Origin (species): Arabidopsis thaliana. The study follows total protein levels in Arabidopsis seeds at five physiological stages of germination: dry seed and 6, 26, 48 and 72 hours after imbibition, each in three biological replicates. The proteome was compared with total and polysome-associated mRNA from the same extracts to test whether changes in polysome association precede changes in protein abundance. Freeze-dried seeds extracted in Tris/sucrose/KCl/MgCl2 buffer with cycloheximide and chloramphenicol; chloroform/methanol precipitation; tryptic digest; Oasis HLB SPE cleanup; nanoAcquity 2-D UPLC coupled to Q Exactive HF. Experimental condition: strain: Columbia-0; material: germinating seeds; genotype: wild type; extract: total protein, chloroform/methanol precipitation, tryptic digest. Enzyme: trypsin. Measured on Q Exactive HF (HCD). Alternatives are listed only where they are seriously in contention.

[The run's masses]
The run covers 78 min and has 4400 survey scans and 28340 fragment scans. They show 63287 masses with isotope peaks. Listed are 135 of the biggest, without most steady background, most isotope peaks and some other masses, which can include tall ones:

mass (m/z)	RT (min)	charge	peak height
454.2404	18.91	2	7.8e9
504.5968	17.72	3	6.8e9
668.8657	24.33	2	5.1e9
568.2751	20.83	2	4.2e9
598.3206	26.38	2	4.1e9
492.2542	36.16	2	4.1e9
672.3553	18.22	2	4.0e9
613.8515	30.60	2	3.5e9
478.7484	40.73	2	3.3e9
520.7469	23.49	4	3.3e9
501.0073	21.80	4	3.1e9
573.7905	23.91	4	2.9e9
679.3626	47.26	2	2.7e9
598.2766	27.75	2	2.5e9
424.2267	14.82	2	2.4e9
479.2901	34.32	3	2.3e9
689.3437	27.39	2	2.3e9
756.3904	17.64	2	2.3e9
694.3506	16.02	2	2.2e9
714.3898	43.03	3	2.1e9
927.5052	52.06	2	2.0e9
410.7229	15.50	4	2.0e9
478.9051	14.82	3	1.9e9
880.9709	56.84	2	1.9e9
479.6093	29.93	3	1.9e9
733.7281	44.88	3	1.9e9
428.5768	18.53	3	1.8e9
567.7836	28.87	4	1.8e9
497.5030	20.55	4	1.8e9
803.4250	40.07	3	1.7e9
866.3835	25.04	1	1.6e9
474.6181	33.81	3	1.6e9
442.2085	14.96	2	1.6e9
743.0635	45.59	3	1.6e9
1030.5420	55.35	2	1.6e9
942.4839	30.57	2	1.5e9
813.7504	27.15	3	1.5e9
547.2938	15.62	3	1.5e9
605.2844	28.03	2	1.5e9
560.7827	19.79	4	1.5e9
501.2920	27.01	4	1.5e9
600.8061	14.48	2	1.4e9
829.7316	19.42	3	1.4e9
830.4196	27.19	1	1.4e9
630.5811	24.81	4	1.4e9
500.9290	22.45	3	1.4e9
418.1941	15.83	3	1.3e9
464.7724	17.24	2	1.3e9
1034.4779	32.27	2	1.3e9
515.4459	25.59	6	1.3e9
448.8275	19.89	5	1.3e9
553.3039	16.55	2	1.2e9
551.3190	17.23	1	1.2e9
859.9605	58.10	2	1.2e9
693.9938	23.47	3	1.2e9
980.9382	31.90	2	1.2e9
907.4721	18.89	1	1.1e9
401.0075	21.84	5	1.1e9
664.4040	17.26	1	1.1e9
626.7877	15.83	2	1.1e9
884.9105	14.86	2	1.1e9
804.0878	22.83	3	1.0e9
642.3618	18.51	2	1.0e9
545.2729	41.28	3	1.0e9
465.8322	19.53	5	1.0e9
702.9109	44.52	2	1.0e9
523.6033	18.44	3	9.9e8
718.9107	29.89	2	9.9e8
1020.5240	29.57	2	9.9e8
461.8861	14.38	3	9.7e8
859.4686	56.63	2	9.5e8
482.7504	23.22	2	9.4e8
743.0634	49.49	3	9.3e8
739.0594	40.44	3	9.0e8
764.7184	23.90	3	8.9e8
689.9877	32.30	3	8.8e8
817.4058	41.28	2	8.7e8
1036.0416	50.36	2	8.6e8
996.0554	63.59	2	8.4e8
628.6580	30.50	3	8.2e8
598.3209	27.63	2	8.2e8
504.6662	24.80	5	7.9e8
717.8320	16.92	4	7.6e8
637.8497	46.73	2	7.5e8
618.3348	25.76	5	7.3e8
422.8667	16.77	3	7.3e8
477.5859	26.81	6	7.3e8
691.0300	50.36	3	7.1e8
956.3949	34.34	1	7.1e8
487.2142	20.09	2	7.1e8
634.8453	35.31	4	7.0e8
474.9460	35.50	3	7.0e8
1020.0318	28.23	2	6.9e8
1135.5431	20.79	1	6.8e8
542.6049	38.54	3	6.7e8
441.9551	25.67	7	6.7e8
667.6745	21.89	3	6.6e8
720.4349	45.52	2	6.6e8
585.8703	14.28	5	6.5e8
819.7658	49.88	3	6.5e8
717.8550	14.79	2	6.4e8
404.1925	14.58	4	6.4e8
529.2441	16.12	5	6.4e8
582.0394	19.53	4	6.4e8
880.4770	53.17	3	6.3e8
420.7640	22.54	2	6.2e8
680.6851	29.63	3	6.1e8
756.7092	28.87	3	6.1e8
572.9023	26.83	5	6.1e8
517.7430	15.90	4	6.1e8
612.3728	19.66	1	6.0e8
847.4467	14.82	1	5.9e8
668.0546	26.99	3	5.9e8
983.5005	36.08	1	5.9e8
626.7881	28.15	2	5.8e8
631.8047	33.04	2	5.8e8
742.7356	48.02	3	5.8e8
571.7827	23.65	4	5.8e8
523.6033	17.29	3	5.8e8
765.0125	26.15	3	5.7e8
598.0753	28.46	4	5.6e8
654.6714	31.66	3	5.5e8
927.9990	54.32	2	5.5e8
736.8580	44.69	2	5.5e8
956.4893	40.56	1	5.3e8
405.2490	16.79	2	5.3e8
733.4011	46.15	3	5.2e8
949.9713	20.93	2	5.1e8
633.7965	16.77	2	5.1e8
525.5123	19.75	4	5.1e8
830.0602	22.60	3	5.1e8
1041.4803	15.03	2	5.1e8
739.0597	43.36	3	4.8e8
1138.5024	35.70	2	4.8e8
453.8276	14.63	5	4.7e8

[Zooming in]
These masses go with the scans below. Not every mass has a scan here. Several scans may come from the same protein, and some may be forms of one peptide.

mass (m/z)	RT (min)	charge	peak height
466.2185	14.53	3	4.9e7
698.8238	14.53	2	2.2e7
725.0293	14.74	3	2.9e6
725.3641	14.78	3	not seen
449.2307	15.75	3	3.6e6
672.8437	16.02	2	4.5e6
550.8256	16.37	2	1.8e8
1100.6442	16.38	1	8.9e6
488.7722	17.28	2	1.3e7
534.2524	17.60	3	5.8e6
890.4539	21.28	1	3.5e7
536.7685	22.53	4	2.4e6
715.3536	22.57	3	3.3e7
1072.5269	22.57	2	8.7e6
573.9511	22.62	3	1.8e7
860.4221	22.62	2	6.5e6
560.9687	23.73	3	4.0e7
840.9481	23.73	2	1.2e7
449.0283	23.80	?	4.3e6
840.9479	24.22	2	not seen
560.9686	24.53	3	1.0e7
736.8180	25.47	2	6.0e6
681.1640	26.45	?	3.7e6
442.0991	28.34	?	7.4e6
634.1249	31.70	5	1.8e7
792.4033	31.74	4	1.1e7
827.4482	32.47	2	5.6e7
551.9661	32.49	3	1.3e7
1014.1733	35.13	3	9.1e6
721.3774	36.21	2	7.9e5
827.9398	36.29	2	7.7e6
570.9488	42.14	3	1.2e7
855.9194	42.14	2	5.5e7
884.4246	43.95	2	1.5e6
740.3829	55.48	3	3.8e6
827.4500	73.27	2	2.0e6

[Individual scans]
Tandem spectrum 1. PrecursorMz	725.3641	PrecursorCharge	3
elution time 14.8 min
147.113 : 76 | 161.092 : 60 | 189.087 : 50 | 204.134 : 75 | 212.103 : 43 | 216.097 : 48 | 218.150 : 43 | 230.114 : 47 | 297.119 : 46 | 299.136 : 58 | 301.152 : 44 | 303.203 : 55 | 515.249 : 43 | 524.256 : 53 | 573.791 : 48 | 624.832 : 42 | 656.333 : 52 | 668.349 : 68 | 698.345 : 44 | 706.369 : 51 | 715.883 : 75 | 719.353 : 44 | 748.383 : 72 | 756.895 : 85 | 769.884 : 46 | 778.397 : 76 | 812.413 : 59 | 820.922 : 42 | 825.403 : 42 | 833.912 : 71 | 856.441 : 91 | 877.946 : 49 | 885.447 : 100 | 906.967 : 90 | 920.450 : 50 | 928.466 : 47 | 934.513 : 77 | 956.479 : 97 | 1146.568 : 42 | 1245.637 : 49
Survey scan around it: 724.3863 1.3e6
Annotation: -
Proposed sequence: unassigned

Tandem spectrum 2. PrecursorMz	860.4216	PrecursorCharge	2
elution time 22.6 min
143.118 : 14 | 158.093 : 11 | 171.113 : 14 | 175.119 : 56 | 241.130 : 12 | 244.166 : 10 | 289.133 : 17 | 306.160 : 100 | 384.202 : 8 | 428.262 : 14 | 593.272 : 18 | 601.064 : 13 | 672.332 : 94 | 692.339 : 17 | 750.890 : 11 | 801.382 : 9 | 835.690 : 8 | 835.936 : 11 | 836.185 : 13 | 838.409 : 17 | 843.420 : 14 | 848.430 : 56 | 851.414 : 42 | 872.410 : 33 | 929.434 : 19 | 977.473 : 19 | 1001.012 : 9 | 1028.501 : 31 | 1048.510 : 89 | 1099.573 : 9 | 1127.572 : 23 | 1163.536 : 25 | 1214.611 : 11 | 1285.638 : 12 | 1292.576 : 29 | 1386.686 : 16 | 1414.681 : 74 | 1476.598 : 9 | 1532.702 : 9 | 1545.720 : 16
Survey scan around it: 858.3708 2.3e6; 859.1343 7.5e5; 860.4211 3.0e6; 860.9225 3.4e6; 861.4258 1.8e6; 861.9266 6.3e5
Annotation: y1 +R = 175.119; y2 +M = 306.160; y5 +SAE = 593.272; y6 +V = 692.339; y8 +GV = 848.430; y9 +E = 977.473; y10 +A = 1048.510; y11 +D = 1163.536; y12 +E = 1292.576; b2 +AV = 171.113; b4 +TR = 428.262; b6 +ED = 672.332; b8 +AE = 872.410; b9 +G = 929.434; b10 +V = 1028.501; b11 +V = 1127.572; b12 +S = 1214.611; b13 +A = 1285.638; b14 +E = 1414.681; b15 +M = 1545.720; y1-17 = 158.093; y2-17 = 289.133; y14-17 = 1532.702; a2 = 143.118; a3 = 244.166; a11 = 1099.573; a14 = 1386.686; parent-18(2+) = 851.414
Proposed sequence: AVTREDAEGVVSAEMR
Match confidence: confident, 99%
Also possible: nothing close
Protein: Late embryogenesis abundant protein 32 (ECP31, Q9LJ95)

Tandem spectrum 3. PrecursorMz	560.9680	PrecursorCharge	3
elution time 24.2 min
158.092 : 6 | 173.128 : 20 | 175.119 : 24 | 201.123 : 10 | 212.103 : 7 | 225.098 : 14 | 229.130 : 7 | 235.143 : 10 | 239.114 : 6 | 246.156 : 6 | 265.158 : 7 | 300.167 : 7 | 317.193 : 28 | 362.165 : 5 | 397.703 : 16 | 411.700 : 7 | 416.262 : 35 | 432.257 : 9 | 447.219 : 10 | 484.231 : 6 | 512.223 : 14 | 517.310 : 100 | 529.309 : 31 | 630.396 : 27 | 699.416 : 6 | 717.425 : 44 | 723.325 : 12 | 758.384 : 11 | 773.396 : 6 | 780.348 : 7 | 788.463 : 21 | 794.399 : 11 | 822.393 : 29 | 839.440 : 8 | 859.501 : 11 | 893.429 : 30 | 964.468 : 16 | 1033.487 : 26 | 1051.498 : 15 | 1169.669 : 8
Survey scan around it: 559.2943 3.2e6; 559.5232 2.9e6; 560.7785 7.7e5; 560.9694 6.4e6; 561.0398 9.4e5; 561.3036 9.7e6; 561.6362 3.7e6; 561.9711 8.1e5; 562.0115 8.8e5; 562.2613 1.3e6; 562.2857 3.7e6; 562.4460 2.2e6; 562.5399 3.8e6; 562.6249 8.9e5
Annotation: y1 +R = 175.119; y2 +A = 246.156; y3 +A = 317.193; y4 +V = 416.262; y5 +T = 517.310; y6 +L = 630.396; y7 +S = 717.425; y8 +A = 788.463; y9 +A = 859.501; y13 = 1169.669; b4 = 512.223; b7 +PGG = 723.325; b7(2+) = 362.165; b8 +V = 822.393; b8(2+) = 411.700; b9 +A = 893.429; b9(2+) = 447.219; b10 +A = 964.468; b11 +S = 1051.498; y1-17 = 158.092; y2-17 = 229.130; y3-17 = 300.167; y7-18 = 699.416; b11-18 = 1033.487; a4 = 484.231; a8 = 794.399; internal SL-28 = 173.128; internal SL = 201.123; internal PGG = 212.103; internal TH = 239.114
Proposed sequence: LC[Carbamidomethyl]THPGGVAASLTVAAR
Match confidence: confident, 99%
Also possible: nothing close
Protein: Late embryogenesis abundant protein 32 (ECP31, Q9LJ95)

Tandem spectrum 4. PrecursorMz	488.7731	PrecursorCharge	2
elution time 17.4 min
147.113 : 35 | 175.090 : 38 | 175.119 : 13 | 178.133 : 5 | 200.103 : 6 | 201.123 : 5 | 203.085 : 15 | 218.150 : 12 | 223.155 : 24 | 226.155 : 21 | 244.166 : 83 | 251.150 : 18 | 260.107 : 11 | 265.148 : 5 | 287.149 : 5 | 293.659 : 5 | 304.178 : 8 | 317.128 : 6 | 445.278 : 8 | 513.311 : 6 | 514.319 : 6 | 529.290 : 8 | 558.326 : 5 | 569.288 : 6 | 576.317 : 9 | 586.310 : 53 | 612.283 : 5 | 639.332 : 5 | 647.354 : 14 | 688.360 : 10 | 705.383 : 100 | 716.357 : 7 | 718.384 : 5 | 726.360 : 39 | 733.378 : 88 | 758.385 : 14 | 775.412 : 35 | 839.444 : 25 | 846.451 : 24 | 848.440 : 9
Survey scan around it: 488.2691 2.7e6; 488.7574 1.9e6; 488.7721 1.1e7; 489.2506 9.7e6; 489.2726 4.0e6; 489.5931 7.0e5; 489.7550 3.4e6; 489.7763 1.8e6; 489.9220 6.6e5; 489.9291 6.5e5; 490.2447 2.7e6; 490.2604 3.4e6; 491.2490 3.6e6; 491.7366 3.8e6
Annotation: y1 +K = 147.113; y2 +P = 244.166; y5 +QGF = 576.317; b2 +RF = 304.178; b4 +PQ = 529.290; b4(2+) = 265.148; b5 +G = 586.310; b5(2+) = 293.659; b6 +F = 733.378; y2-18 = 226.155; b2-17 = 287.149; b5-17 = 569.288; b6-17 = 716.357; a6 = 705.383
Proposed sequence: RFPQGFPK
Match confidence: confident, 99%
Also possible: nothing close
Protein: Probable xyloglucan endotransglucosylase/hydrolase protein 25 (XTH25, Q38907)
Another precursor seems to contribute: MAGAAMNLAK (2+, m/z 489.25): b2 = 203.085; y2 = 218.150; b3 = 260.107; y4 = 445.278; y6 = 647.354; y8 = 775.412; y9 = 846.451

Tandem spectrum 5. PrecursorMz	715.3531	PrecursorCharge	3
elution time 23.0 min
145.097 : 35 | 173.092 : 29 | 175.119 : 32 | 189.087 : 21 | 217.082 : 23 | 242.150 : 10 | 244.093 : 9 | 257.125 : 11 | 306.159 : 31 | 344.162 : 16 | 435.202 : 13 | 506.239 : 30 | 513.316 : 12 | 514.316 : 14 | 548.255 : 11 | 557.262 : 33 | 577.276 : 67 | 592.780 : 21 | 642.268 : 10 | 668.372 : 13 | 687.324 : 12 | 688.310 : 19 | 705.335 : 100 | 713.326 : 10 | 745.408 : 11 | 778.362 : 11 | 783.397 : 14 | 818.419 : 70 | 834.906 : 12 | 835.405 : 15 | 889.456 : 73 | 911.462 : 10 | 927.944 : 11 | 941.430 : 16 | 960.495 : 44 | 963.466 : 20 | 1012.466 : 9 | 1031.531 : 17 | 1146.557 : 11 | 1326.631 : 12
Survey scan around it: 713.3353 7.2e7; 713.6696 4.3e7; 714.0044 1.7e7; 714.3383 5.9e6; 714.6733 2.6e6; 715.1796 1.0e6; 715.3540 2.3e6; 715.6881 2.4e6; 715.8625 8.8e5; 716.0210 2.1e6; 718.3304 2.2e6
Annotation: y1 +R = 175.119; y2 +M = 306.159; y3 +E = 435.202; y4 +A = 506.239; y5 +A = 577.276; y6 +Q = 705.335; y7 +I = 818.419; y8 +A = 889.456; y9 +A = 960.495; y10 +A = 1031.531; y11 +D = 1146.557; b2 +TA = 173.092; b7 = 668.372; b8 +D = 783.397; b9 +Q = 911.462; b11(2+) +SD = 557.262; b12(2+) +A = 592.780; b14 +AA = 1326.631; y6-18 = 687.324; y6-17 = 688.310; b11-18(2+) = 548.255; a2 = 145.097; internal IQ = 242.150; internal DQ = 244.093
Proposed sequence: TAGNKPVDQSDAAAIQAAEMR
Match confidence: confident, 99%
Also possible: nothing close
Protein: Late embryogenesis abundant protein 32 (ECP31, Q9LJ95)

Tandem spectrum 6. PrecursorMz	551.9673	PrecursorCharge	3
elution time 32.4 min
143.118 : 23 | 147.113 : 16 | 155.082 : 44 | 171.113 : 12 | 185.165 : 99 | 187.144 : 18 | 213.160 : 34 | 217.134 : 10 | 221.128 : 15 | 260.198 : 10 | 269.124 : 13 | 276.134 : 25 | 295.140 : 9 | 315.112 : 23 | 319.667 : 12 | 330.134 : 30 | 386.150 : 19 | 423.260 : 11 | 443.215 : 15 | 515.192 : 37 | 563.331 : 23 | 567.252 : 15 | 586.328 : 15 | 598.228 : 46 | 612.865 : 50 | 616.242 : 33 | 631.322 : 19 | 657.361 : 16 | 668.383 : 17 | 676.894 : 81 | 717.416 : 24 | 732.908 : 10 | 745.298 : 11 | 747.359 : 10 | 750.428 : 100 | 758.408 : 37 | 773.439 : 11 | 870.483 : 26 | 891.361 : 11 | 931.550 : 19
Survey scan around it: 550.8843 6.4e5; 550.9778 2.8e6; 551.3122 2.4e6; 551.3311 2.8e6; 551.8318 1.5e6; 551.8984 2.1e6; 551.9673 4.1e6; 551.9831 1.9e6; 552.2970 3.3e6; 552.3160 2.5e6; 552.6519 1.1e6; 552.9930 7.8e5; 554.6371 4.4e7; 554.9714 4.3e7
Annotation: y1 +K = 147.113; y2 +L = 260.198; y3 +Y = 423.260; y4 +Y = 586.328; y5 +A = 657.361; y6 +T = 758.408; b2 +LV = 213.160; a2 = 185.165; internal PGN = 269.124
Proposed sequence: LVPGNSAGTVTAYYLK
Match confidence: fairly confident, 90%
Also possible: nothing close
Protein: Probable xyloglucan endotransglucosylase/hydrolase protein 25 (XTH25, Q38907)

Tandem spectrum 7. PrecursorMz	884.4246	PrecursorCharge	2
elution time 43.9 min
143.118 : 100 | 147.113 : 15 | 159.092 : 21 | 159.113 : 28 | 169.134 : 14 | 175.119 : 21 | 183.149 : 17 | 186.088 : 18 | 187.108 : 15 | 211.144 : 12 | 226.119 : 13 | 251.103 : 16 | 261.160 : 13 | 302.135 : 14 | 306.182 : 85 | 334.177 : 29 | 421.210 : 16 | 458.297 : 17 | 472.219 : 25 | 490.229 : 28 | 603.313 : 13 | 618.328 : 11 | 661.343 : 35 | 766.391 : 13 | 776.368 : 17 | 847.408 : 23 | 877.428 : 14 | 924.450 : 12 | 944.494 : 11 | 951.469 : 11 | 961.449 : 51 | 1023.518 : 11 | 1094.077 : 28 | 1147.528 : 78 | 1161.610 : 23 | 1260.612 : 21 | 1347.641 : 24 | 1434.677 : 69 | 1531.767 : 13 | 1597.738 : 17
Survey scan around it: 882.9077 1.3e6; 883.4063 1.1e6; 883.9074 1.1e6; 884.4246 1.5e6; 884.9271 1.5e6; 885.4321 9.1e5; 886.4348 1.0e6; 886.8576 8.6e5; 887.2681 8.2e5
Annotation: y1 +R = 175.119; y5 = 661.343; y6 +D = 776.368; y7 +A = 847.408; y8 +N = 961.449; y9 +W = 1147.528; y10 +L = 1260.612; y11 +S = 1347.641; y12 +S = 1434.677; y13 +Y = 1597.738; b2 +[Carbamidomethyl]-LY = 334.177; b3 +S = 421.210; y8-18(2+) = 472.219; b4-18 = 490.229; b5-18 = 603.313; a1 = 143.118; a2 = 306.182; internal NA = 186.088; internal YS = 251.103; Imm-W = 159.092
Proposed sequence: [Carbamidomethyl]-LYSSLWNADQWATR
Match confidence: fairly confident, 85%
Also possible: other (doubtful, 15%)
Protein: Probable xyloglucan endotransglucosylase/hydrolase protein 25 (XTH25, Q38907)

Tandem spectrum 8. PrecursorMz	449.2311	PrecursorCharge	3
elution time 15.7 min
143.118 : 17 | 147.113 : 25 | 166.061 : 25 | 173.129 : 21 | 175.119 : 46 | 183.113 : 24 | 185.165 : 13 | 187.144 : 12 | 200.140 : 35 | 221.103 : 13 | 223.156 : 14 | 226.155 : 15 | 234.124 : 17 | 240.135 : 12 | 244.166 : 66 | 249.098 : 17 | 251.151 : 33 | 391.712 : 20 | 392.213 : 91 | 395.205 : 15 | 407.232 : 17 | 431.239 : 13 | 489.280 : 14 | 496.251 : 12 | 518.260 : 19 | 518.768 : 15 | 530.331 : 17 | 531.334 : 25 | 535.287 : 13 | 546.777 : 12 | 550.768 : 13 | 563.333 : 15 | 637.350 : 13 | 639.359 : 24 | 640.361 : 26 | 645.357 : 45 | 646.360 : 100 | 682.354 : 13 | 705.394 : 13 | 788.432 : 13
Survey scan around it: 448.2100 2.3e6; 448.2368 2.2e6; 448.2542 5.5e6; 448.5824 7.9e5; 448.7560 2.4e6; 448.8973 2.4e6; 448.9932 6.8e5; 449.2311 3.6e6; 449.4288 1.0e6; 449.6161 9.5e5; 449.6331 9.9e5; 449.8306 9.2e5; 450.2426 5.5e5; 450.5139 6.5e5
Annotation: y1 +K = 147.113; y2 +P = 244.166; y3 +Y = 407.232; y4 +Q = 535.287; y6 +GI = 705.394; y2-18 = 226.155; y4-17 = 518.260; y7-64 = 788.432; y9-17(2+) = 550.768; a2 = 200.140
Proposed sequence: NLQHM[Oxidation]GIQYPK as its M+1 isotope
Match confidence: confident, 98%
Also possible: nothing close
Protein: Probable xyloglucan endotransglucosylase/hydrolase protein 25 (XTH25, Q38907)

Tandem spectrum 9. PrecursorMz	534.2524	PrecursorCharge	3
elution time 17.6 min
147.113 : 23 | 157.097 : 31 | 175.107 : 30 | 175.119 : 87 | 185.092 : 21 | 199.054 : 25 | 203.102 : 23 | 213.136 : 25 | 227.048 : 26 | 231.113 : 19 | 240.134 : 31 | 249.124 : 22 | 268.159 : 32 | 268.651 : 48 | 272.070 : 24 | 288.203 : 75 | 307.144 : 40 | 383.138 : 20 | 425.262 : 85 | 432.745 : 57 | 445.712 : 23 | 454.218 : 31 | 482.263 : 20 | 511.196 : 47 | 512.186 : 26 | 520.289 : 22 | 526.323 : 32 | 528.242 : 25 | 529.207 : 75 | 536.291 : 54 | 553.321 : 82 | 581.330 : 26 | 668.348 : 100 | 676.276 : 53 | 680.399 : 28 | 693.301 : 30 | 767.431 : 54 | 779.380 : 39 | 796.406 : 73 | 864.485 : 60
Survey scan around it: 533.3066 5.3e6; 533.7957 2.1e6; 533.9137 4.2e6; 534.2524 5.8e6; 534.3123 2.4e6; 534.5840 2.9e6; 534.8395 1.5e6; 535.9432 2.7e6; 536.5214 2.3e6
Annotation: -
Proposed sequence: no reliable match

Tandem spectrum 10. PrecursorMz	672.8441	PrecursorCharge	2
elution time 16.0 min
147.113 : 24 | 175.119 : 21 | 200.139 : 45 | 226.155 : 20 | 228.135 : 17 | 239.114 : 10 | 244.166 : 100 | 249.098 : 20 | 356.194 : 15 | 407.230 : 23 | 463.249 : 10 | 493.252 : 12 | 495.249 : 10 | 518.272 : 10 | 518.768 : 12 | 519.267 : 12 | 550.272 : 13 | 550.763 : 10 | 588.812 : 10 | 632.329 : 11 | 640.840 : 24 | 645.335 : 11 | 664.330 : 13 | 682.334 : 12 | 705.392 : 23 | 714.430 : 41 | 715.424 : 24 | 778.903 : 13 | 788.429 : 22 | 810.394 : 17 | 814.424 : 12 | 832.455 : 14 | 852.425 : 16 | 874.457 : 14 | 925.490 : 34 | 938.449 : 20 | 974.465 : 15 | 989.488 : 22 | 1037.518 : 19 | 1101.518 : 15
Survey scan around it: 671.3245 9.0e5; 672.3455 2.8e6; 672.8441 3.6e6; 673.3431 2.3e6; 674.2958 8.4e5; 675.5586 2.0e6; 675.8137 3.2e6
Annotation: y1 +K = 147.113; y2 +P = 244.166; y3 +Y = 407.230; y6 +GIQ = 705.392; y7 +M[Oxidation] = 852.425; y8 +H = 989.488; y8(2+) = 495.249; b2 +NL = 228.135; b3 +Q = 356.194; b4 +H = 493.252; b7 +M[Oxidation]GI = 810.394; b8 +Q = 938.449; b9 +Y = 1101.518; y2-18 = 226.155; y7-64 = 788.429; y8-64 = 925.490; y8-64(2+) = 463.249; y9-17(2+) = 550.763; b8-64 = 874.457; b9-64 = 1037.518; a2 = 200.139; parent-64(2+) = 640.840; parent-17(2+) = 664.330
Proposed sequence: NLQHM[Oxidation]GIQYPK
Match confidence: confident, 99%
Also possible: nothing close
Protein: Probable xyloglucan endotransglucosylase/hydrolase protein 25 (XTH25, Q38907)

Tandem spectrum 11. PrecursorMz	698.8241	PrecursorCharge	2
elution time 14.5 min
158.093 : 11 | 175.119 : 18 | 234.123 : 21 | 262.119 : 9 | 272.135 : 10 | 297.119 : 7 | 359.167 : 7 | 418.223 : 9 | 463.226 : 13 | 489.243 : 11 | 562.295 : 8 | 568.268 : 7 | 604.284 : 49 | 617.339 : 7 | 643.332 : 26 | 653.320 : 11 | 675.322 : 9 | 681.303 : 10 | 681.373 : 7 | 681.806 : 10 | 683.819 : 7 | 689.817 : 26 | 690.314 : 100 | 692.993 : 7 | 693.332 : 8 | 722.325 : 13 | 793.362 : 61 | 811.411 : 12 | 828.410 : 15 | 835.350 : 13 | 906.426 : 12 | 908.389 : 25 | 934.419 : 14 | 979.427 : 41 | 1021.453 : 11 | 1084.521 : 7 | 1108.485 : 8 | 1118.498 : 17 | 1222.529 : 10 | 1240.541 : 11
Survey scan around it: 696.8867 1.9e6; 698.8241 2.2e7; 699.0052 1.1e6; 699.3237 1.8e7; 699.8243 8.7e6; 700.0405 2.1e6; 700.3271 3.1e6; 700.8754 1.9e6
Annotation: y1 +R = 175.119; y5 = 463.226; y6 +V = 562.295; y7 +C[Carbamidomethyl] = 722.325; y8 +A = 793.362; y9 +D = 908.389; y10 +A = 979.427; y11(2+) +R = 568.268; b2 +NF = 262.119; b3 +R = 418.223; b5 +AD = 604.284; b6 +A = 675.322; b7 +C[Carbamidomethyl] = 835.350; b8 +V = 934.419; b9 +S = 1021.453; b10 +S = 1108.485; b12 +GG = 1222.529; y1-17 = 158.093; y3-17 = 272.135; y4-17 = 359.167; y11-17 = 1118.498; a2 = 234.123; a8 = 906.426; parent-18(2+) = 689.817; parent-17(2+) = 690.314
Proposed sequence: NFRADAC[Carbamidomethyl]VSSGGR
Match confidence: confident, 99%
Also possible: nothing close
Protein: Probable xyloglucan endotransglucosylase/hydrolase protein 25 (XTH25, Q38907)

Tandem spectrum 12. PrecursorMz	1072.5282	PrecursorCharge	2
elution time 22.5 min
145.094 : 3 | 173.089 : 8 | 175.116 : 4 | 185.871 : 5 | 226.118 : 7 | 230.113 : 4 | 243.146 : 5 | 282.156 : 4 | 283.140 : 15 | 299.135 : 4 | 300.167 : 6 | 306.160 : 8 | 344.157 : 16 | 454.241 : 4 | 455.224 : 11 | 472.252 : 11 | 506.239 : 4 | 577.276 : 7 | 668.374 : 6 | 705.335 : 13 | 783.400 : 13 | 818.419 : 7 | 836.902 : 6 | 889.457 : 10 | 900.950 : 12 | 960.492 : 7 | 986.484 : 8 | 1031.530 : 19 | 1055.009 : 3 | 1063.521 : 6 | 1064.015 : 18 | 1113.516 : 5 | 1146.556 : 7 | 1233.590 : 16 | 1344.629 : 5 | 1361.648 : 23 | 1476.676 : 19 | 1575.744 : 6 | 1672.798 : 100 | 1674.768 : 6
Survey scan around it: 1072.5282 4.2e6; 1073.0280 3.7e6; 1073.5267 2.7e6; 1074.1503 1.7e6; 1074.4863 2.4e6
Same neutral mass as scan 5, at another charge. Shared peaks include that scan's y4, y5, y6, y7, y8, y9, y10 and y11.
Annotation: y2 +MR = 306.160; y4 +AE = 506.239; y5 +A = 577.276; y6 +Q = 705.335; y7 +I = 818.419; y8 +A = 889.457; y9 +A = 960.492; y10 +A = 1031.530; y11 +D = 1146.556; y12 +S = 1233.590; y13 +Q = 1361.648; y14 +D = 1476.676; y15 +V = 1575.744; y16 +P = 1672.798; y16(2+) = 836.902; y17(2+) +K = 900.950; y19(2+) +GN = 986.484; b3 +TAG = 230.113; b4 +N = 344.157; b5 +K = 472.252; b7 +PV = 668.374; b8 +D = 783.400; b11 +QSD = 1113.516; y13-17 = 1344.629; b5-18 = 454.241; b5-17 = 455.224; parent-18(2+) = 1063.521; parent-17(2+) = 1064.015; internal NK = 243.146; internal GNK = 300.167
Proposed sequence: TAGNKPVDQSDAAAIQAAEMR
Match confidence: confident, 99%
Also possible: nothing close
Protein: Late embryogenesis abundant protein 32 (ECP31, Q9LJ95)

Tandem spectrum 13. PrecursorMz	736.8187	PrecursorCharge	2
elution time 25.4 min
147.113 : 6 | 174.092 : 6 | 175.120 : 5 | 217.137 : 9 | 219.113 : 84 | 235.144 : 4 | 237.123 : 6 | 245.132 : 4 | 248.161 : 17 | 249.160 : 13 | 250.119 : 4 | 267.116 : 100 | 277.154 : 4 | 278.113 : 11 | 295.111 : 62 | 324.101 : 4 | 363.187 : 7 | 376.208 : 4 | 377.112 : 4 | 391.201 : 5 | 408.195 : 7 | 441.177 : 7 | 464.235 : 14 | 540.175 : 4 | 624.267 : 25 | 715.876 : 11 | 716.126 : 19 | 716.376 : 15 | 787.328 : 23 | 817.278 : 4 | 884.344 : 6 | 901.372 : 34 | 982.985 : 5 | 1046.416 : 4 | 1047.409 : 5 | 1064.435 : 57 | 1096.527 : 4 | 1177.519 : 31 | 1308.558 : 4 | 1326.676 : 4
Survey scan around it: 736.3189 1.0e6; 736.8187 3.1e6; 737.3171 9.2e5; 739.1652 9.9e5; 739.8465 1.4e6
Annotation: y1 +K = 147.113; y2 +T = 248.161; y3 +D = 363.187; y4 +T = 464.235; y5 +C[Carbamidomethyl] = 624.267; y6 +Y = 787.328; y7 +N = 901.372; y8 +Y = 1064.435; y9 +I = 1177.519; y10 +M = 1308.558; b2 +YM = 295.111; b3 +I = 408.195; y7-17 = 884.344; y8-18 = 1046.416; y8-17 = 1047.409; a2 = 267.116; internal MI-28 = 217.137; internal MI = 245.132; internal IY-28 = 249.160; internal YN-28 = 250.119; internal IY = 277.154; internal YN = 278.113; internal YC[Carbamidomethyl] = 324.101; internal C[Carbamidomethyl]TD = 377.112; internal YNY = 441.177; internal YC[Carbamidomethyl]TD = 540.175
Proposed sequence: YMIYNYC[Carbamidomethyl]TDTK as its M+1 isotope
Match confidence: confident, 99%
Also possible: nothing close
Protein: Probable xyloglucan endotransglucosylase/hydrolase protein 25 (XTH25, Q38907)

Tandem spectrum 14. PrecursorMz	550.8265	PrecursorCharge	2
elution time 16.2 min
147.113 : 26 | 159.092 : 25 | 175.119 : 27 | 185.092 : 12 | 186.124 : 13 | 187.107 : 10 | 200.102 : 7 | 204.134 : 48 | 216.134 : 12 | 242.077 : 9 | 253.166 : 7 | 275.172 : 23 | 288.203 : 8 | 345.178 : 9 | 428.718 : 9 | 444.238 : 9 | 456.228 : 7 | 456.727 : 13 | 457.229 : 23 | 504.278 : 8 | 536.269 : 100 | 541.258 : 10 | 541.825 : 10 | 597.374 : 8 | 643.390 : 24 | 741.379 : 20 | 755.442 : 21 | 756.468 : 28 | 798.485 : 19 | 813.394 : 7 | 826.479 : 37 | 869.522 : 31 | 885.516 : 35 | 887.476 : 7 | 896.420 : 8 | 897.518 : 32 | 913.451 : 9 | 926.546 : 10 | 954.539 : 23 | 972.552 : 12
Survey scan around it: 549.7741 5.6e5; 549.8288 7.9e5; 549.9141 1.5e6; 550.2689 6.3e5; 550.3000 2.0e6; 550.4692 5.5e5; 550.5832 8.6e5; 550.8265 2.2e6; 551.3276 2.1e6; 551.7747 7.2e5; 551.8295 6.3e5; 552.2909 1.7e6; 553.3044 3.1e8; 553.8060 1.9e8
Annotation: y1 +K = 147.113; y2 +G = 204.134; y3 +A = 275.172; y6 +TGA = 504.278; b5 = 597.374; b7 +TG = 755.442; b8 +A = 826.479; b9 +A = 897.518; b10 +G = 954.539; y2-18 = 186.124; y2-17 = 187.107; b2-17 = 253.166; a8 = 798.485; a9 = 869.522; a10 = 926.546; parent-18(2+) = 541.825; internal GAA = 200.102
Proposed sequence: LRDVLTGAAGK
Match confidence: confident, 99%
Also possible: nothing close
Protein: Late embryogenesis abundant protein 32 (ECP31, Q9LJ95)

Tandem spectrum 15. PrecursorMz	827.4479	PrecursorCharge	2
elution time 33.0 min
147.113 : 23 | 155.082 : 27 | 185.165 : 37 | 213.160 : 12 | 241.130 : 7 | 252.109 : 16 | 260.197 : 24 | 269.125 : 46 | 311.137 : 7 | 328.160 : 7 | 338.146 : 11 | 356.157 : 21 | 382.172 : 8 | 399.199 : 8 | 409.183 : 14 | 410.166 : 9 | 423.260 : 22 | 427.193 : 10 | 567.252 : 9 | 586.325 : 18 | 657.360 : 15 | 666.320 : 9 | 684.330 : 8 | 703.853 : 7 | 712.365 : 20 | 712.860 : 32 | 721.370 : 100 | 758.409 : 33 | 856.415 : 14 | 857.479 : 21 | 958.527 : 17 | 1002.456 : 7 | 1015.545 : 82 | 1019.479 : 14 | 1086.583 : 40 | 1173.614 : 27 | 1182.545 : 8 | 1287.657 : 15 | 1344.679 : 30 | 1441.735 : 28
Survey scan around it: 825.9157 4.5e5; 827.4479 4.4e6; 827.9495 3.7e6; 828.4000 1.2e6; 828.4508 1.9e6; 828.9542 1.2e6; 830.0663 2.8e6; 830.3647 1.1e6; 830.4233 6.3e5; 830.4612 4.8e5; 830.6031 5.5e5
Same neutral mass as scan 6, in a different charge state. Shared peaks include scan 6's b2, y1, y2, y3, y4, y5 and y6.
Annotation: y1 +K = 147.113; y2 +L = 260.197; y3 +Y = 423.260; y4 +Y = 586.325; y5 +A = 657.360; y6 +T = 758.409; y7 +V = 857.479; y8 +T = 958.527; y9 +G = 1015.545; y10 +A = 1086.583; y11 +S = 1173.614; y12 +N = 1287.657; y13 +G = 1344.679; y14 +P = 1441.735; y14(2+) = 721.370; b2 +LV = 213.160; y14-18(2+) = 712.365; y14-17(2+) = 712.860; a2 = 185.165; internal PG = 155.082; internal PGN = 269.125; internal PGNS = 356.157; internal PGNSA = 427.193
Proposed sequence: LVPGNSAGTVTAYYLK
Match confidence: confident, 99%
Also possible: nothing close
Protein: Probable xyloglucan endotransglucosylase/hydrolase protein 25 (XTH25, Q38907)

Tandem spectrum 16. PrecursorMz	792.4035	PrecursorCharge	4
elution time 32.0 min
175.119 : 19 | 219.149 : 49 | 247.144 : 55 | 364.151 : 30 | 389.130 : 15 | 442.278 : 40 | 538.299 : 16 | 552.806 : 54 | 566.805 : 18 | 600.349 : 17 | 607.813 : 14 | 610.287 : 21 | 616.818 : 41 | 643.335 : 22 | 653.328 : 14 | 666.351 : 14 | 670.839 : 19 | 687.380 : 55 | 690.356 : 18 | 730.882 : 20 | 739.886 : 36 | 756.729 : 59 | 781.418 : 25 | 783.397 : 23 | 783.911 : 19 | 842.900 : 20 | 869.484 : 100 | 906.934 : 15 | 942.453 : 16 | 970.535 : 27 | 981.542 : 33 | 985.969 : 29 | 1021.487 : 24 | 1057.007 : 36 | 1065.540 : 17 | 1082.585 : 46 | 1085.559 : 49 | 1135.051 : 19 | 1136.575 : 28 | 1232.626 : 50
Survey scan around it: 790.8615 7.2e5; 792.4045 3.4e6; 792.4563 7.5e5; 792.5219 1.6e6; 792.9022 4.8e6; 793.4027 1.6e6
Annotation: y11(2+) = 670.839; y15(2+) = 842.900; y16(2+) +Q = 906.934; y17(2+) +A = 942.453; y18(2+) +S = 985.969; y19(2+) +A = 1021.487; y20(2+) +A = 1057.007; y22(2+) +GV = 1135.051; b7 = 643.335
Proposed sequence: ASGTNVIALAGVAASAQSAADHNATVDRDERK
Match confidence: fairly confident, 90%
Also possible: nothing close
Protein: Late embryogenesis abundant protein 32 (ECP31, Q9LJ95)

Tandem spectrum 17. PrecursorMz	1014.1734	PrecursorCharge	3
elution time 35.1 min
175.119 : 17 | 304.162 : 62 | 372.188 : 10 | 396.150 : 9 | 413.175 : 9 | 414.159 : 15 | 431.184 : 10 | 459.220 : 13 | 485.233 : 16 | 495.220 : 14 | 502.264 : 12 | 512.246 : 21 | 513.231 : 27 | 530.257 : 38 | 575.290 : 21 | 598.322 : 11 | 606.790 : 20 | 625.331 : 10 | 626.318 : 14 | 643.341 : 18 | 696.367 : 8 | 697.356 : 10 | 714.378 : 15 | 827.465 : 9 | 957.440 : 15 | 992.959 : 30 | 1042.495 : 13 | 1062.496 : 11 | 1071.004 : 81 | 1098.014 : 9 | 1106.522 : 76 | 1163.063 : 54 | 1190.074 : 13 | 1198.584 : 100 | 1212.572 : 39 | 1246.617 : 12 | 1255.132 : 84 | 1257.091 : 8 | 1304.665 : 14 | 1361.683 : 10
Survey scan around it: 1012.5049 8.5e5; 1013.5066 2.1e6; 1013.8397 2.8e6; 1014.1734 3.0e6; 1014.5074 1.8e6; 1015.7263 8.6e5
Annotation: y1 +R = 175.119; y2 +E = 304.162; y4 +RD = 575.290; y10 = 1212.572; y10(2+) = 606.790; y18(2+) = 957.440; y19(2+) +A = 992.959; y20(2+) +V = 1042.495; y21(2+) +G = 1071.004; y22(2+) +A = 1106.522; y23(2+) +L = 1163.063; y24(2+) +A = 1198.584; y25(2+) +I = 1255.132; y26(2+) +V = 1304.665; y27(2+) +N = 1361.683; b6 = 530.257; b7 +I = 643.341; b8 +A = 714.378; b9 +L = 827.465; y21-17(2+) = 1062.496; y22-17(2+) = 1098.014; y24-17(2+) = 1190.074; y25-17(2+) = 1246.617; b5-18 = 413.175; b5-17 = 414.159; b6-18 = 512.246; b6-17 = 513.231; b7-18 = 625.331; b7-17 = 626.318; b8-18 = 696.367; b8-17 = 697.356; a6 = 502.264; internal GTNV = 372.188
Proposed sequence: ASGTNVIALAGVAASAQSAADHNATVDRDER as its M+2 isotope
Match confidence: fairly confident, 90%
Also possible: nothing close
Protein: Late embryogenesis abundant protein 32 (ECP31, Q9LJ95)

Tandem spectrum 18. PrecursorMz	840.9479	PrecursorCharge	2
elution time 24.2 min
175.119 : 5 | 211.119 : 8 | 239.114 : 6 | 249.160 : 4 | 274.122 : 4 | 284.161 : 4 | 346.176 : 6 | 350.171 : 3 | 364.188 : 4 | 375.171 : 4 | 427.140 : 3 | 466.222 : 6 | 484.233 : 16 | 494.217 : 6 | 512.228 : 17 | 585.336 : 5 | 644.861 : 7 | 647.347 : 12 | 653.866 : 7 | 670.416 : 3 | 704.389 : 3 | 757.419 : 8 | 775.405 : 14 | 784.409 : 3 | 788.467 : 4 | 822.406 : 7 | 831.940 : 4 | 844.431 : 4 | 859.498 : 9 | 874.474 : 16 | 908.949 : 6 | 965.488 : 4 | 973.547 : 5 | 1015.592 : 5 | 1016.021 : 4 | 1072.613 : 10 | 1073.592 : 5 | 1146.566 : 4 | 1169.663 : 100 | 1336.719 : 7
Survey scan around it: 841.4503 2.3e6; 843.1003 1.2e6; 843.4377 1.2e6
The same neutral mass as scan 3, in a different charge state and at about the same time. The peaks in common include that scan's b4, y1, y8, y9 and y13.
Annotation: y1 +R = 175.119; y8 = 788.467; y9 +A = 859.498; y11 +GV = 1015.592; y12 +G = 1072.613; y13 +P = 1169.663; y13(2+) = 585.336; y14(2+) +H = 653.866; y15(2+) +T = 704.389; y16(2+) +C[Carbamidomethyl] = 784.409; b2 +LC[Carbamidomethyl] = 274.122; b3 +T = 375.171; b4 +H = 512.228; y14-18(2+) = 644.861; y16-18(2+) = 775.405; b4-18 = 494.217; b12-18 = 1146.566; a4 = 484.233; parent-18(2+) = 831.940; internal TH-28 = 211.119; internal TH = 239.114
Proposed sequence: LC[Carbamidomethyl]THPGGVAASLTVAAR
Match confidence: confident, 99%
Also possible: nothing close
Protein: Late embryogenesis abundant protein 32 (ECP31, Q9LJ95)

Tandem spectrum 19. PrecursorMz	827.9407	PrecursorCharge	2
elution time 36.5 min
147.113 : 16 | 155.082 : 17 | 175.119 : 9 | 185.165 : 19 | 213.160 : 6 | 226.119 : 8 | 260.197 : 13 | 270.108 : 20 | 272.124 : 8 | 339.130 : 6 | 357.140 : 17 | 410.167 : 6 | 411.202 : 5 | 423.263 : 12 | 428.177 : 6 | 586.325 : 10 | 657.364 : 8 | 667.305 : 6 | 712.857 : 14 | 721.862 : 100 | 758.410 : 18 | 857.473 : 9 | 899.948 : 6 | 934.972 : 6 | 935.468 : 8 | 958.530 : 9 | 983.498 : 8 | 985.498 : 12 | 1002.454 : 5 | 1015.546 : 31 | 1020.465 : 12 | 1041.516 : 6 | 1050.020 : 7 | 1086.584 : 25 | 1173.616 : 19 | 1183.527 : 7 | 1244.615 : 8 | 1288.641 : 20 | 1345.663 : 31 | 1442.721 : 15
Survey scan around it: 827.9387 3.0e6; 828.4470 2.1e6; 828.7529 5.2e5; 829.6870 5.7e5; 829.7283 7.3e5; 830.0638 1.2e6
Relative to scan 15, this peptide measures about 0.99 Da heavier. The peaks in common include scan 15's y4, y5, y6, y7, y8, y9, y10 and y11. Shifted by that mass, divided by the ion's charge: scan 15's y12 to 1288.641, y13 to 1345.663, y14 to 1442.721, y14(2+) to 721.862.
Annotation: y1 +K = 147.113; y2 +L = 260.197; y3 +Y = 423.263; y4 +Y = 586.325; y5 +A = 657.364; y6 +T = 758.410; y7 +V = 857.473; y8 +T = 958.530; y9 +G = 1015.546; y10 +A = 1086.584; y11 +S = 1173.616; y12 +N[Deamidated] = 1288.641; y13 +G = 1345.663; y14 +P = 1442.721; y14(2+) = 721.862; b2 +LV = 213.160; y14-18(2+) = 712.857; a2 = 185.165; internal PG = 155.082; internal PGN[Deamidated] = 270.108; internal PGN[Deamidated]S = 357.140; internal PGN[Deamidated]SA = 428.177
Proposed sequence: LVPGN[Deamidated]SAGTVTAYYLK
Match confidence: confident, 99%
Also possible: nothing close
Protein: Probable xyloglucan endotransglucosylase/hydrolase protein 25 (XTH25, Q38907)

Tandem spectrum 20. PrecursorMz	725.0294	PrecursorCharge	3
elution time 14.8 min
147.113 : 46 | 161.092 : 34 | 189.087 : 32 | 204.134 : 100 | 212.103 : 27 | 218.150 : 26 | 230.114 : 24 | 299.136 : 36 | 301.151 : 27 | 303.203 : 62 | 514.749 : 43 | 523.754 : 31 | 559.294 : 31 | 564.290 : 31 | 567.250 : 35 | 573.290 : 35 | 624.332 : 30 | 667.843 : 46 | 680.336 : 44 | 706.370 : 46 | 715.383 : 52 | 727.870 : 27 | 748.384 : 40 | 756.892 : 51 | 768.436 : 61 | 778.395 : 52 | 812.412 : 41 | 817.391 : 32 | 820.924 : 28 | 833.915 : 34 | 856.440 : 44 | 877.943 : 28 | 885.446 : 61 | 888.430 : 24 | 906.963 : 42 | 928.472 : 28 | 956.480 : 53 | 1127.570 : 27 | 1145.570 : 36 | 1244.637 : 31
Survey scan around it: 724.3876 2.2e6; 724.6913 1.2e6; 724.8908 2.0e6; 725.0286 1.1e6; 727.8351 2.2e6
Annotation: y1 +K = 147.113; y7 = 888.430; y9(2+) +SA = 523.754; y10 +V = 1145.570; y10(2+) = 573.290; y11 +V = 1244.637; b10(2+) = 514.749; b11 +V = 1127.570; b11(2+) = 564.290
Proposed sequence: AVTREDAEGVVSAEMRNNPK
Match confidence: fairly confident, 90%
Also possible: nothing close
Protein: Late embryogenesis abundant protein 32 (ECP31, Q9LJ95)
Another precursor seems to contribute: LSGGDHIHAGTVVGK (2+, m/z 724.39): y2 = 204.134; y3 = 303.203; b6 = 567.250; b7 = 680.336; y8 = 768.436; b8 = 817.391

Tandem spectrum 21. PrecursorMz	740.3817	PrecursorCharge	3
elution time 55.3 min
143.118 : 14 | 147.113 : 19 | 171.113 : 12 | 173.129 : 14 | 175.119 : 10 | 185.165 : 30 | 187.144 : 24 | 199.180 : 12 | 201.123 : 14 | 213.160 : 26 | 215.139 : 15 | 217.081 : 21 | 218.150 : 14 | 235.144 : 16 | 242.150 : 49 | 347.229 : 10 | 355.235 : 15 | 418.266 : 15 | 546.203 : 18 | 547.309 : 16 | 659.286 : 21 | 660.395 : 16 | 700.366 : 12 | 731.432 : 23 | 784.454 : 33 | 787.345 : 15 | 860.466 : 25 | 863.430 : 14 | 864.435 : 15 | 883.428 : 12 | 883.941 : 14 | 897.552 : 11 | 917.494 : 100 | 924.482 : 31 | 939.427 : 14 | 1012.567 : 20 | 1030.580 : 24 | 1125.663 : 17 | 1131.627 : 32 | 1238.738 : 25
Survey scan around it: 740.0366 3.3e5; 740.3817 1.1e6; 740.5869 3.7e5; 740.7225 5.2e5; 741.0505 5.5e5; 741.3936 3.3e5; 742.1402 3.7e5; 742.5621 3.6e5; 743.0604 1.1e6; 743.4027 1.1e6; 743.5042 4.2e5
Annotation: y1 +K = 147.113; y3 +TV = 347.229; y4 +A = 418.266; y5 +E = 547.309; y6 +L = 660.395; y7 +A = 731.432; y8 +E = 860.466; y9 +G = 917.494; y10 +I = 1030.580; y11 +T = 1131.627; b2 +TD = 217.081; b5 +EEA = 546.203; b6 +L = 659.286; b7 +Q = 787.345; y4-17(2+) = 201.123; y10-18 = 1012.567; internal IG-28 = 143.118; internal IG = 171.113; internal TI-28 = 187.144; internal TI = 215.139; internal LQ = 242.150
Proposed sequence: TDEEALQSTITIGEALEATVK
Match confidence: confident, 99%
Also possible: nothing close
Protein: Late embryogenesis abundant protein 32 (ECP31, Q9LJ95)

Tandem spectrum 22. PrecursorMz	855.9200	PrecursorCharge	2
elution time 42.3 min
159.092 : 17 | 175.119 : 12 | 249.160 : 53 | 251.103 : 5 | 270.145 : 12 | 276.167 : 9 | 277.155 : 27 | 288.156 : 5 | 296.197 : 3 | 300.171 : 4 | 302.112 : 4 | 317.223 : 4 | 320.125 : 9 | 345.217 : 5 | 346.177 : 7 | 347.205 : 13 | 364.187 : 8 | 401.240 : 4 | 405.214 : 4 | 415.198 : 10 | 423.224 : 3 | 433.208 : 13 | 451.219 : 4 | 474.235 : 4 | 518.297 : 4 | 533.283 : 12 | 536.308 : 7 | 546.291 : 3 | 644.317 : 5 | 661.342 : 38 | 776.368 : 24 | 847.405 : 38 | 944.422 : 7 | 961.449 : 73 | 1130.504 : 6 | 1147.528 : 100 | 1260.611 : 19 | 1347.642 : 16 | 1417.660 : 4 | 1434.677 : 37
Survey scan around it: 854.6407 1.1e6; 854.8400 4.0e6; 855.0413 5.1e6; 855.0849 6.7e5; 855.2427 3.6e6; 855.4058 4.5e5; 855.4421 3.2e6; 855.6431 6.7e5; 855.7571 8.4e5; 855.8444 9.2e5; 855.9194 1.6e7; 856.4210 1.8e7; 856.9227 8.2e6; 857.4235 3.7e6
Relative to scan 7, the neutral mass is about 57.01 Da lighter. Recurring here: scan 7's y5, y6, y7, y8, y9, y10, y11 and y12.
Annotation: y1 +R = 175.119; y2 +T = 276.167; y3 +A = 347.205; y4 +W = 533.283; y5 +Q = 661.342; y6 +D = 776.368; y7 +A = 847.405; y8 +N = 961.449; y9 +W = 1147.528; y10 +L = 1260.611; y11 +S = 1347.642; y12 +S = 1434.677; b2 +LY = 277.155; b3 +S = 364.187; b4 +S = 451.219; y5-17 = 644.317; y7-18(2+) = 415.198; y8-17 = 944.422; y9-17 = 1130.504; b3-18 = 346.177; b4-18 = 433.208; b5-18 = 546.291; b12-18 = 1417.660; a2 = 249.160; a4 = 423.224; internal YS = 251.103; internal SSL-18 = 270.145; internal SSL = 288.156; internal LW = 300.171; internal SSLW = 474.235; Imm-W = 159.092
Proposed sequence: LYSSLWNADQWATR
Match confidence: confident, 99%
Also possible: nothing close
Protein: Probable xyloglucan endotransglucosylase/hydrolase protein 25 (XTH25, Q38907)

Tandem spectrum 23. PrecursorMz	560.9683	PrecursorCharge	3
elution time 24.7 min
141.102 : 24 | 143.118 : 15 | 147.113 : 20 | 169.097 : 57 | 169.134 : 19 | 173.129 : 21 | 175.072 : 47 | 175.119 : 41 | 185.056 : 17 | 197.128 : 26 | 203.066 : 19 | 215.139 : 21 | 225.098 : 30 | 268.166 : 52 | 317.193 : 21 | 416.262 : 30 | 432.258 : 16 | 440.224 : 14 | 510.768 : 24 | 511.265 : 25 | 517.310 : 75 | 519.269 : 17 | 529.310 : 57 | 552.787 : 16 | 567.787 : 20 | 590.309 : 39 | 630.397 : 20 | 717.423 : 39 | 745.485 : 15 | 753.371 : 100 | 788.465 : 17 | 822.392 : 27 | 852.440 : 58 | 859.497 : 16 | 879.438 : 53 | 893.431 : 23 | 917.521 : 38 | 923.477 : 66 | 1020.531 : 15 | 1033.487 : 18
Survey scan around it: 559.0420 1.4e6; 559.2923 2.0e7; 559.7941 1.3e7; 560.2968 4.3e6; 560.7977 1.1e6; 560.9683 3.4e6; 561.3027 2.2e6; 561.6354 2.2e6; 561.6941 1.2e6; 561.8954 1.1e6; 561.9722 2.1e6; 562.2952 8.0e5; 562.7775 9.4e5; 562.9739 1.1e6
Same precursor as scan 3. Recurring here: scan 3's y1, y3, y4, y5, y6, y7, y8 and y9.
Annotation: y1 +R = 175.119; y3 +AA = 317.193; y4 +V = 416.262; y5 +T = 517.310; y6 +L = 630.397; y7 +S = 717.423; y8 +A = 788.465; y9 +A = 859.497; b8 = 822.392; b9 +A = 893.431; b11-18 = 1033.487
Proposed sequence: LC[Carbamidomethyl]THPGGVAASLTVAAR
Match confidence: confident, 99%
Also possible: nothing close
Protein: Late embryogenesis abundant protein 32 (ECP31, Q9LJ95)

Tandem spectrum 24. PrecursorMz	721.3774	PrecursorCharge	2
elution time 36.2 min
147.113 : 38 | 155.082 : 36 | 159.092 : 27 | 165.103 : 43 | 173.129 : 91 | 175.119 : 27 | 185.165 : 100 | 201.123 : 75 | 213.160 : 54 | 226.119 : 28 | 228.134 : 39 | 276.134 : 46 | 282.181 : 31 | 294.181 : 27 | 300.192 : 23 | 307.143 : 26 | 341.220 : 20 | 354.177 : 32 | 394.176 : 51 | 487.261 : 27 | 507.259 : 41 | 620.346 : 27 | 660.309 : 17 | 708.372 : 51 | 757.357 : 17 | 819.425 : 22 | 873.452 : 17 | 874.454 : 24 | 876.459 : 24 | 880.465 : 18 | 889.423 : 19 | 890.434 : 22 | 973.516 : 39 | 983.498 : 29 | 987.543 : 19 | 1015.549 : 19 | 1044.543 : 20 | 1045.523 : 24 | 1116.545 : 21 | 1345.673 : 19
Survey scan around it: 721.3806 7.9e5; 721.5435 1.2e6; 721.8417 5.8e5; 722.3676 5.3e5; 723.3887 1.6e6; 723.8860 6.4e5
Annotation: y1 +K = 147.113; y9 = 1015.549; b2 +PG = 155.082
Proposed sequence: PGNSAGTVTAYYLK
Match confidence: doubtful, 35%
Also possible: other (leaning, 65%)
Protein: Probable xyloglucan endotransglucosylase/hydrolase protein 25 (XTH25, Q38907), if the peptide is right

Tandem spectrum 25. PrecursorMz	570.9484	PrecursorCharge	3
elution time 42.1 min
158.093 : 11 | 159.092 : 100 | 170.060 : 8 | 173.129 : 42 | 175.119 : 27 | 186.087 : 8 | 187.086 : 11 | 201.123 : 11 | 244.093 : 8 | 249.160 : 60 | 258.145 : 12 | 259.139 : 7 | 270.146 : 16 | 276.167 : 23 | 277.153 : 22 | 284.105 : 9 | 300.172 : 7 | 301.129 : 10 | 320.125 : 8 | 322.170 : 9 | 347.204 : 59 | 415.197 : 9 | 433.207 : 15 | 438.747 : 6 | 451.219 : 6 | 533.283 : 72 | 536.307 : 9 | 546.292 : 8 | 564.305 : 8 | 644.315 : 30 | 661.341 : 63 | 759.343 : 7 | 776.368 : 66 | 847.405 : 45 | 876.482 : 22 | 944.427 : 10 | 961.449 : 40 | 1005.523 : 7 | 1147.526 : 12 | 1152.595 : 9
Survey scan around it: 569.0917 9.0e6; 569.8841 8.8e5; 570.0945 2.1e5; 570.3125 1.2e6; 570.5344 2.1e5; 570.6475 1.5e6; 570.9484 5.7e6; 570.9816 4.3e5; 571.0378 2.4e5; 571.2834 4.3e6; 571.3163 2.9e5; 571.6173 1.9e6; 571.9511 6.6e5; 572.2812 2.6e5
Same neutral mass as scan 22, in a different charge state and at about the same time. Recurring here: that scan's y2, y3, y4, y5, y6, y7, y8 and y9.
Annotation: y1 +R = 175.119; y2 +T = 276.167; y3 +A = 347.204; y4 +W = 533.283; y5 +Q = 661.341; y6 +D = 776.368; y7 +A = 847.405; y8 +N = 961.449; y9 +W = 1147.526; b2 +LY = 277.153; b4 +SS = 451.219; b5 +L = 564.305; y1-17 = 158.093; y5-17 = 644.315; y5-18(2+) = 322.170; y6-17 = 759.343; y7-18(2+) = 415.197; y8-17 = 944.427; b4-18 = 433.207; b5-18 = 546.292; a2 = 249.160; a5 = 536.307; internal SL-28 = 173.129; internal NA = 186.087; internal SL = 201.123; internal DQ = 244.093; internal LW = 300.172; internal WN = 301.129; Imm-W = 159.092
Proposed sequence: LYSSLWNADQWATR
Match confidence: confident, 99%
Also possible: nothing close
Protein: Probable xyloglucan endotransglucosylase/hydrolase protein 25 (XTH25, Q38907)

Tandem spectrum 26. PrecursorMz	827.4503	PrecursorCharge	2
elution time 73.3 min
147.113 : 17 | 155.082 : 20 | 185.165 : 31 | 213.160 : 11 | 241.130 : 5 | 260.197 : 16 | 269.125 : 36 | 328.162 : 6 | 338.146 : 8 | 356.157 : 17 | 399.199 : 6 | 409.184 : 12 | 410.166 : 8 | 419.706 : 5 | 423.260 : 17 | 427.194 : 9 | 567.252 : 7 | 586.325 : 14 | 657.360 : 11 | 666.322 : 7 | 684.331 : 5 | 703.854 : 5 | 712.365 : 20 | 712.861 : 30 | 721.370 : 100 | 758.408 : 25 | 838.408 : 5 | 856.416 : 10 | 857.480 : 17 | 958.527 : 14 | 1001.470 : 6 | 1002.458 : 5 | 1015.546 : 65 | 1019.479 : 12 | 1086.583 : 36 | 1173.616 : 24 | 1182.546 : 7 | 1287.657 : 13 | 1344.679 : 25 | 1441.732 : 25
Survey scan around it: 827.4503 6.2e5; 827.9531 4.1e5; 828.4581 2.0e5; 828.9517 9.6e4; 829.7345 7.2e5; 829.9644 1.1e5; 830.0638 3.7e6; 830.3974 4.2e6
Same precursor as scan 15, but 40 min later. Shared peaks include scan 15's y8, y9, y10, y11, y12, y13, y14 and y14(2+).
Annotation: y1 +K = 147.113; y2 +L = 260.197; y3 +Y = 423.260; y4 +Y = 586.325; y5 +A = 657.360; y6 +T = 758.408; y7 +V = 857.480; y8 +T = 958.527; y9 +G = 1015.546; y10 +A = 1086.583; y11 +S = 1173.616; y12 +N = 1287.657; y13 +G = 1344.679; y14 +P = 1441.732; y14(2+) = 721.370; b2 +LV = 213.160; y14-18(2+) = 712.365; y14-17(2+) = 712.861; a2 = 185.165; internal PG = 155.082; internal PGN = 269.125; internal PGNS = 356.157; internal PGNSA = 427.194
Proposed sequence: LVPGNSAGTVTAYYLK
Match confidence: confident, 99%
Also possible: nothing close
Protein: Probable xyloglucan endotransglucosylase/hydrolase protein 25 (XTH25, Q38907)

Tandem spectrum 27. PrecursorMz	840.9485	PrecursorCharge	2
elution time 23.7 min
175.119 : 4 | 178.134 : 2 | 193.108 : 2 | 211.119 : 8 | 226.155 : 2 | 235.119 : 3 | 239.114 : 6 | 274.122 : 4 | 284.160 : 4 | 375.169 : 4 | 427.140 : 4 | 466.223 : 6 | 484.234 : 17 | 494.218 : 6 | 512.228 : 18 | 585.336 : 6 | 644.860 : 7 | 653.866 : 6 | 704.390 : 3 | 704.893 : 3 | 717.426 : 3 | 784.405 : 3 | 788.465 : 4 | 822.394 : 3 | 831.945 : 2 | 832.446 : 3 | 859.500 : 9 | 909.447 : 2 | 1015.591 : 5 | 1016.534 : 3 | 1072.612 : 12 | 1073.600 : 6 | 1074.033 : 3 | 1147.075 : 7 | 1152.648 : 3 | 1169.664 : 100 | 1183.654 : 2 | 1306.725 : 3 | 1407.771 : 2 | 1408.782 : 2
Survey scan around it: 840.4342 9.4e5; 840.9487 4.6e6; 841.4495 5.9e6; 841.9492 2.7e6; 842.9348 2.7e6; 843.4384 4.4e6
The same neutral mass as scan 3, at another charge. Recurring here: scan 3's b4, b8, y1, y7, y8, y9 and y13.
Annotation: y1 +R = 175.119; y7 = 717.426; y8 +A = 788.465; y9 +A = 859.500; y11 +GV = 1015.591; y12 +G = 1072.612; y13 +P = 1169.664; y13(2+) = 585.336; y14 +H = 1306.725; y14(2+) = 653.866; y15 +T = 1407.771; y15(2+) = 704.390; y16(2+) +C[Carbamidomethyl] = 784.405; b2 +LC[Carbamidomethyl] = 274.122; b3 +T = 375.169; b4 +H = 512.228; b8 = 822.394; y13-17 = 1152.648; y14-18(2+) = 644.860; b4-18 = 494.218; a4 = 484.234; parent-18(2+) = 831.945; internal TH-28 = 211.119; internal HP = 235.119; internal TH = 239.114; y15(2+)+i = 704.893; parent-18(2+)+i = 832.446; y15+i = 1408.782
Proposed sequence: LC[Carbamidomethyl]THPGGVAASLTVAAR
Match confidence: confident, 99%
Also possible: nothing close
Protein: Late embryogenesis abundant protein 32 (ECP31, Q9LJ95)

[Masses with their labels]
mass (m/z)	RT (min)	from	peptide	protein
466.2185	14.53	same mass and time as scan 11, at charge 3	NFRADAC[Carbamidomethyl]VSSGGR	XTH25
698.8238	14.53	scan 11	NFRADAC[Carbamidomethyl]VSSGGR	XTH25
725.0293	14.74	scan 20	AVTREDAEGVVSAEMRNNPK	ECP31
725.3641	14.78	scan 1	not assigned	-
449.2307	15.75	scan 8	NLQHM[Oxidation]GIQYPK as its M+1 isotope	XTH25
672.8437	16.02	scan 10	NLQHM[Oxidation]GIQYPK	XTH25
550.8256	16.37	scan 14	LRDVLTGAAGK	ECP31
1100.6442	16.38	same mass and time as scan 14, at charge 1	LRDVLTGAAGK	ECP31
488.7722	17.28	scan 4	RFPQGFPK	XTH25
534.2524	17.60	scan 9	not assigned	-
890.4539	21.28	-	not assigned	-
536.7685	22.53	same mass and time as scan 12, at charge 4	TAGNKPVDQSDAAAIQAAEMR	ECP31
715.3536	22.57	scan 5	TAGNKPVDQSDAAAIQAAEMR	ECP31
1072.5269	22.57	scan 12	TAGNKPVDQSDAAAIQAAEMR	ECP31
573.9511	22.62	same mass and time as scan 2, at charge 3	AVTREDAEGVVSAEMR	ECP31
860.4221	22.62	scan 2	AVTREDAEGVVSAEMR	ECP31
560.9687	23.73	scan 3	LC[Carbamidomethyl]THPGGVAASLTVAAR	ECP31
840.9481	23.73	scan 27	LC[Carbamidomethyl]THPGGVAASLTVAAR	ECP31
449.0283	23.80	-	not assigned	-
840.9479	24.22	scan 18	LC[Carbamidomethyl]THPGGVAASLTVAAR	ECP31
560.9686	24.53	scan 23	LC[Carbamidomethyl]THPGGVAASLTVAAR	ECP31
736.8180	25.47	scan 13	YMIYNYC[Carbamidomethyl]TDTK as its M+1 isotope	XTH25
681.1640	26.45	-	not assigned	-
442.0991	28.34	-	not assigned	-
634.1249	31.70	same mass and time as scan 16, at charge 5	ASGTNVIALAGVAASAQSAADHNATVDRDERK	ECP31
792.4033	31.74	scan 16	ASGTNVIALAGVAASAQSAADHNATVDRDERK	ECP31
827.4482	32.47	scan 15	LVPGNSAGTVTAYYLK	XTH25
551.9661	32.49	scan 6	LVPGNSAGTVTAYYLK	XTH25
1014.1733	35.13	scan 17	ASGTNVIALAGVAASAQSAADHNATVDRDER as its M+2 isotope	ECP31
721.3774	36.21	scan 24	PGNSAGTVTAYYLK (only a guess)	XTH25, if the peptide is right
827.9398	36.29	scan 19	LVPGN[Deamidated]SAGTVTAYYLK	XTH25
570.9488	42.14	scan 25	LYSSLWNADQWATR	XTH25
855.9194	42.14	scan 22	LYSSLWNADQWATR	XTH25
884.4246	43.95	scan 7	[Carbamidomethyl]-LYSSLWNADQWATR	XTH25
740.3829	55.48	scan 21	TDEEALQSTITIGEALEATVK	ECP31
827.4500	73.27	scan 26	LVPGNSAGTVTAYYLK	XTH25

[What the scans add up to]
- Scans 2, 3, 5, 12, 14, 16, 17, 18, 20, 21, 23 and 27: 8 peptides of Late embryogenesis abundant protein 32 (ECP31, Q9LJ95). These scans cover residues 121-194, 197-207 and 213-249 of its 256 residues.
- Scans 4, 6, 7, 8, 10, 11, 13, 15, 19, 22, 25 and 26: 6 peptides of Probable xyloglucan endotransglucosylase/hydrolase protein 25 (XTH25, Q38907). These scans cover residues 81-96, 172-182, 188-201, 220-232 and 262-280 of its 284 residues. Scan 24 may belong here too.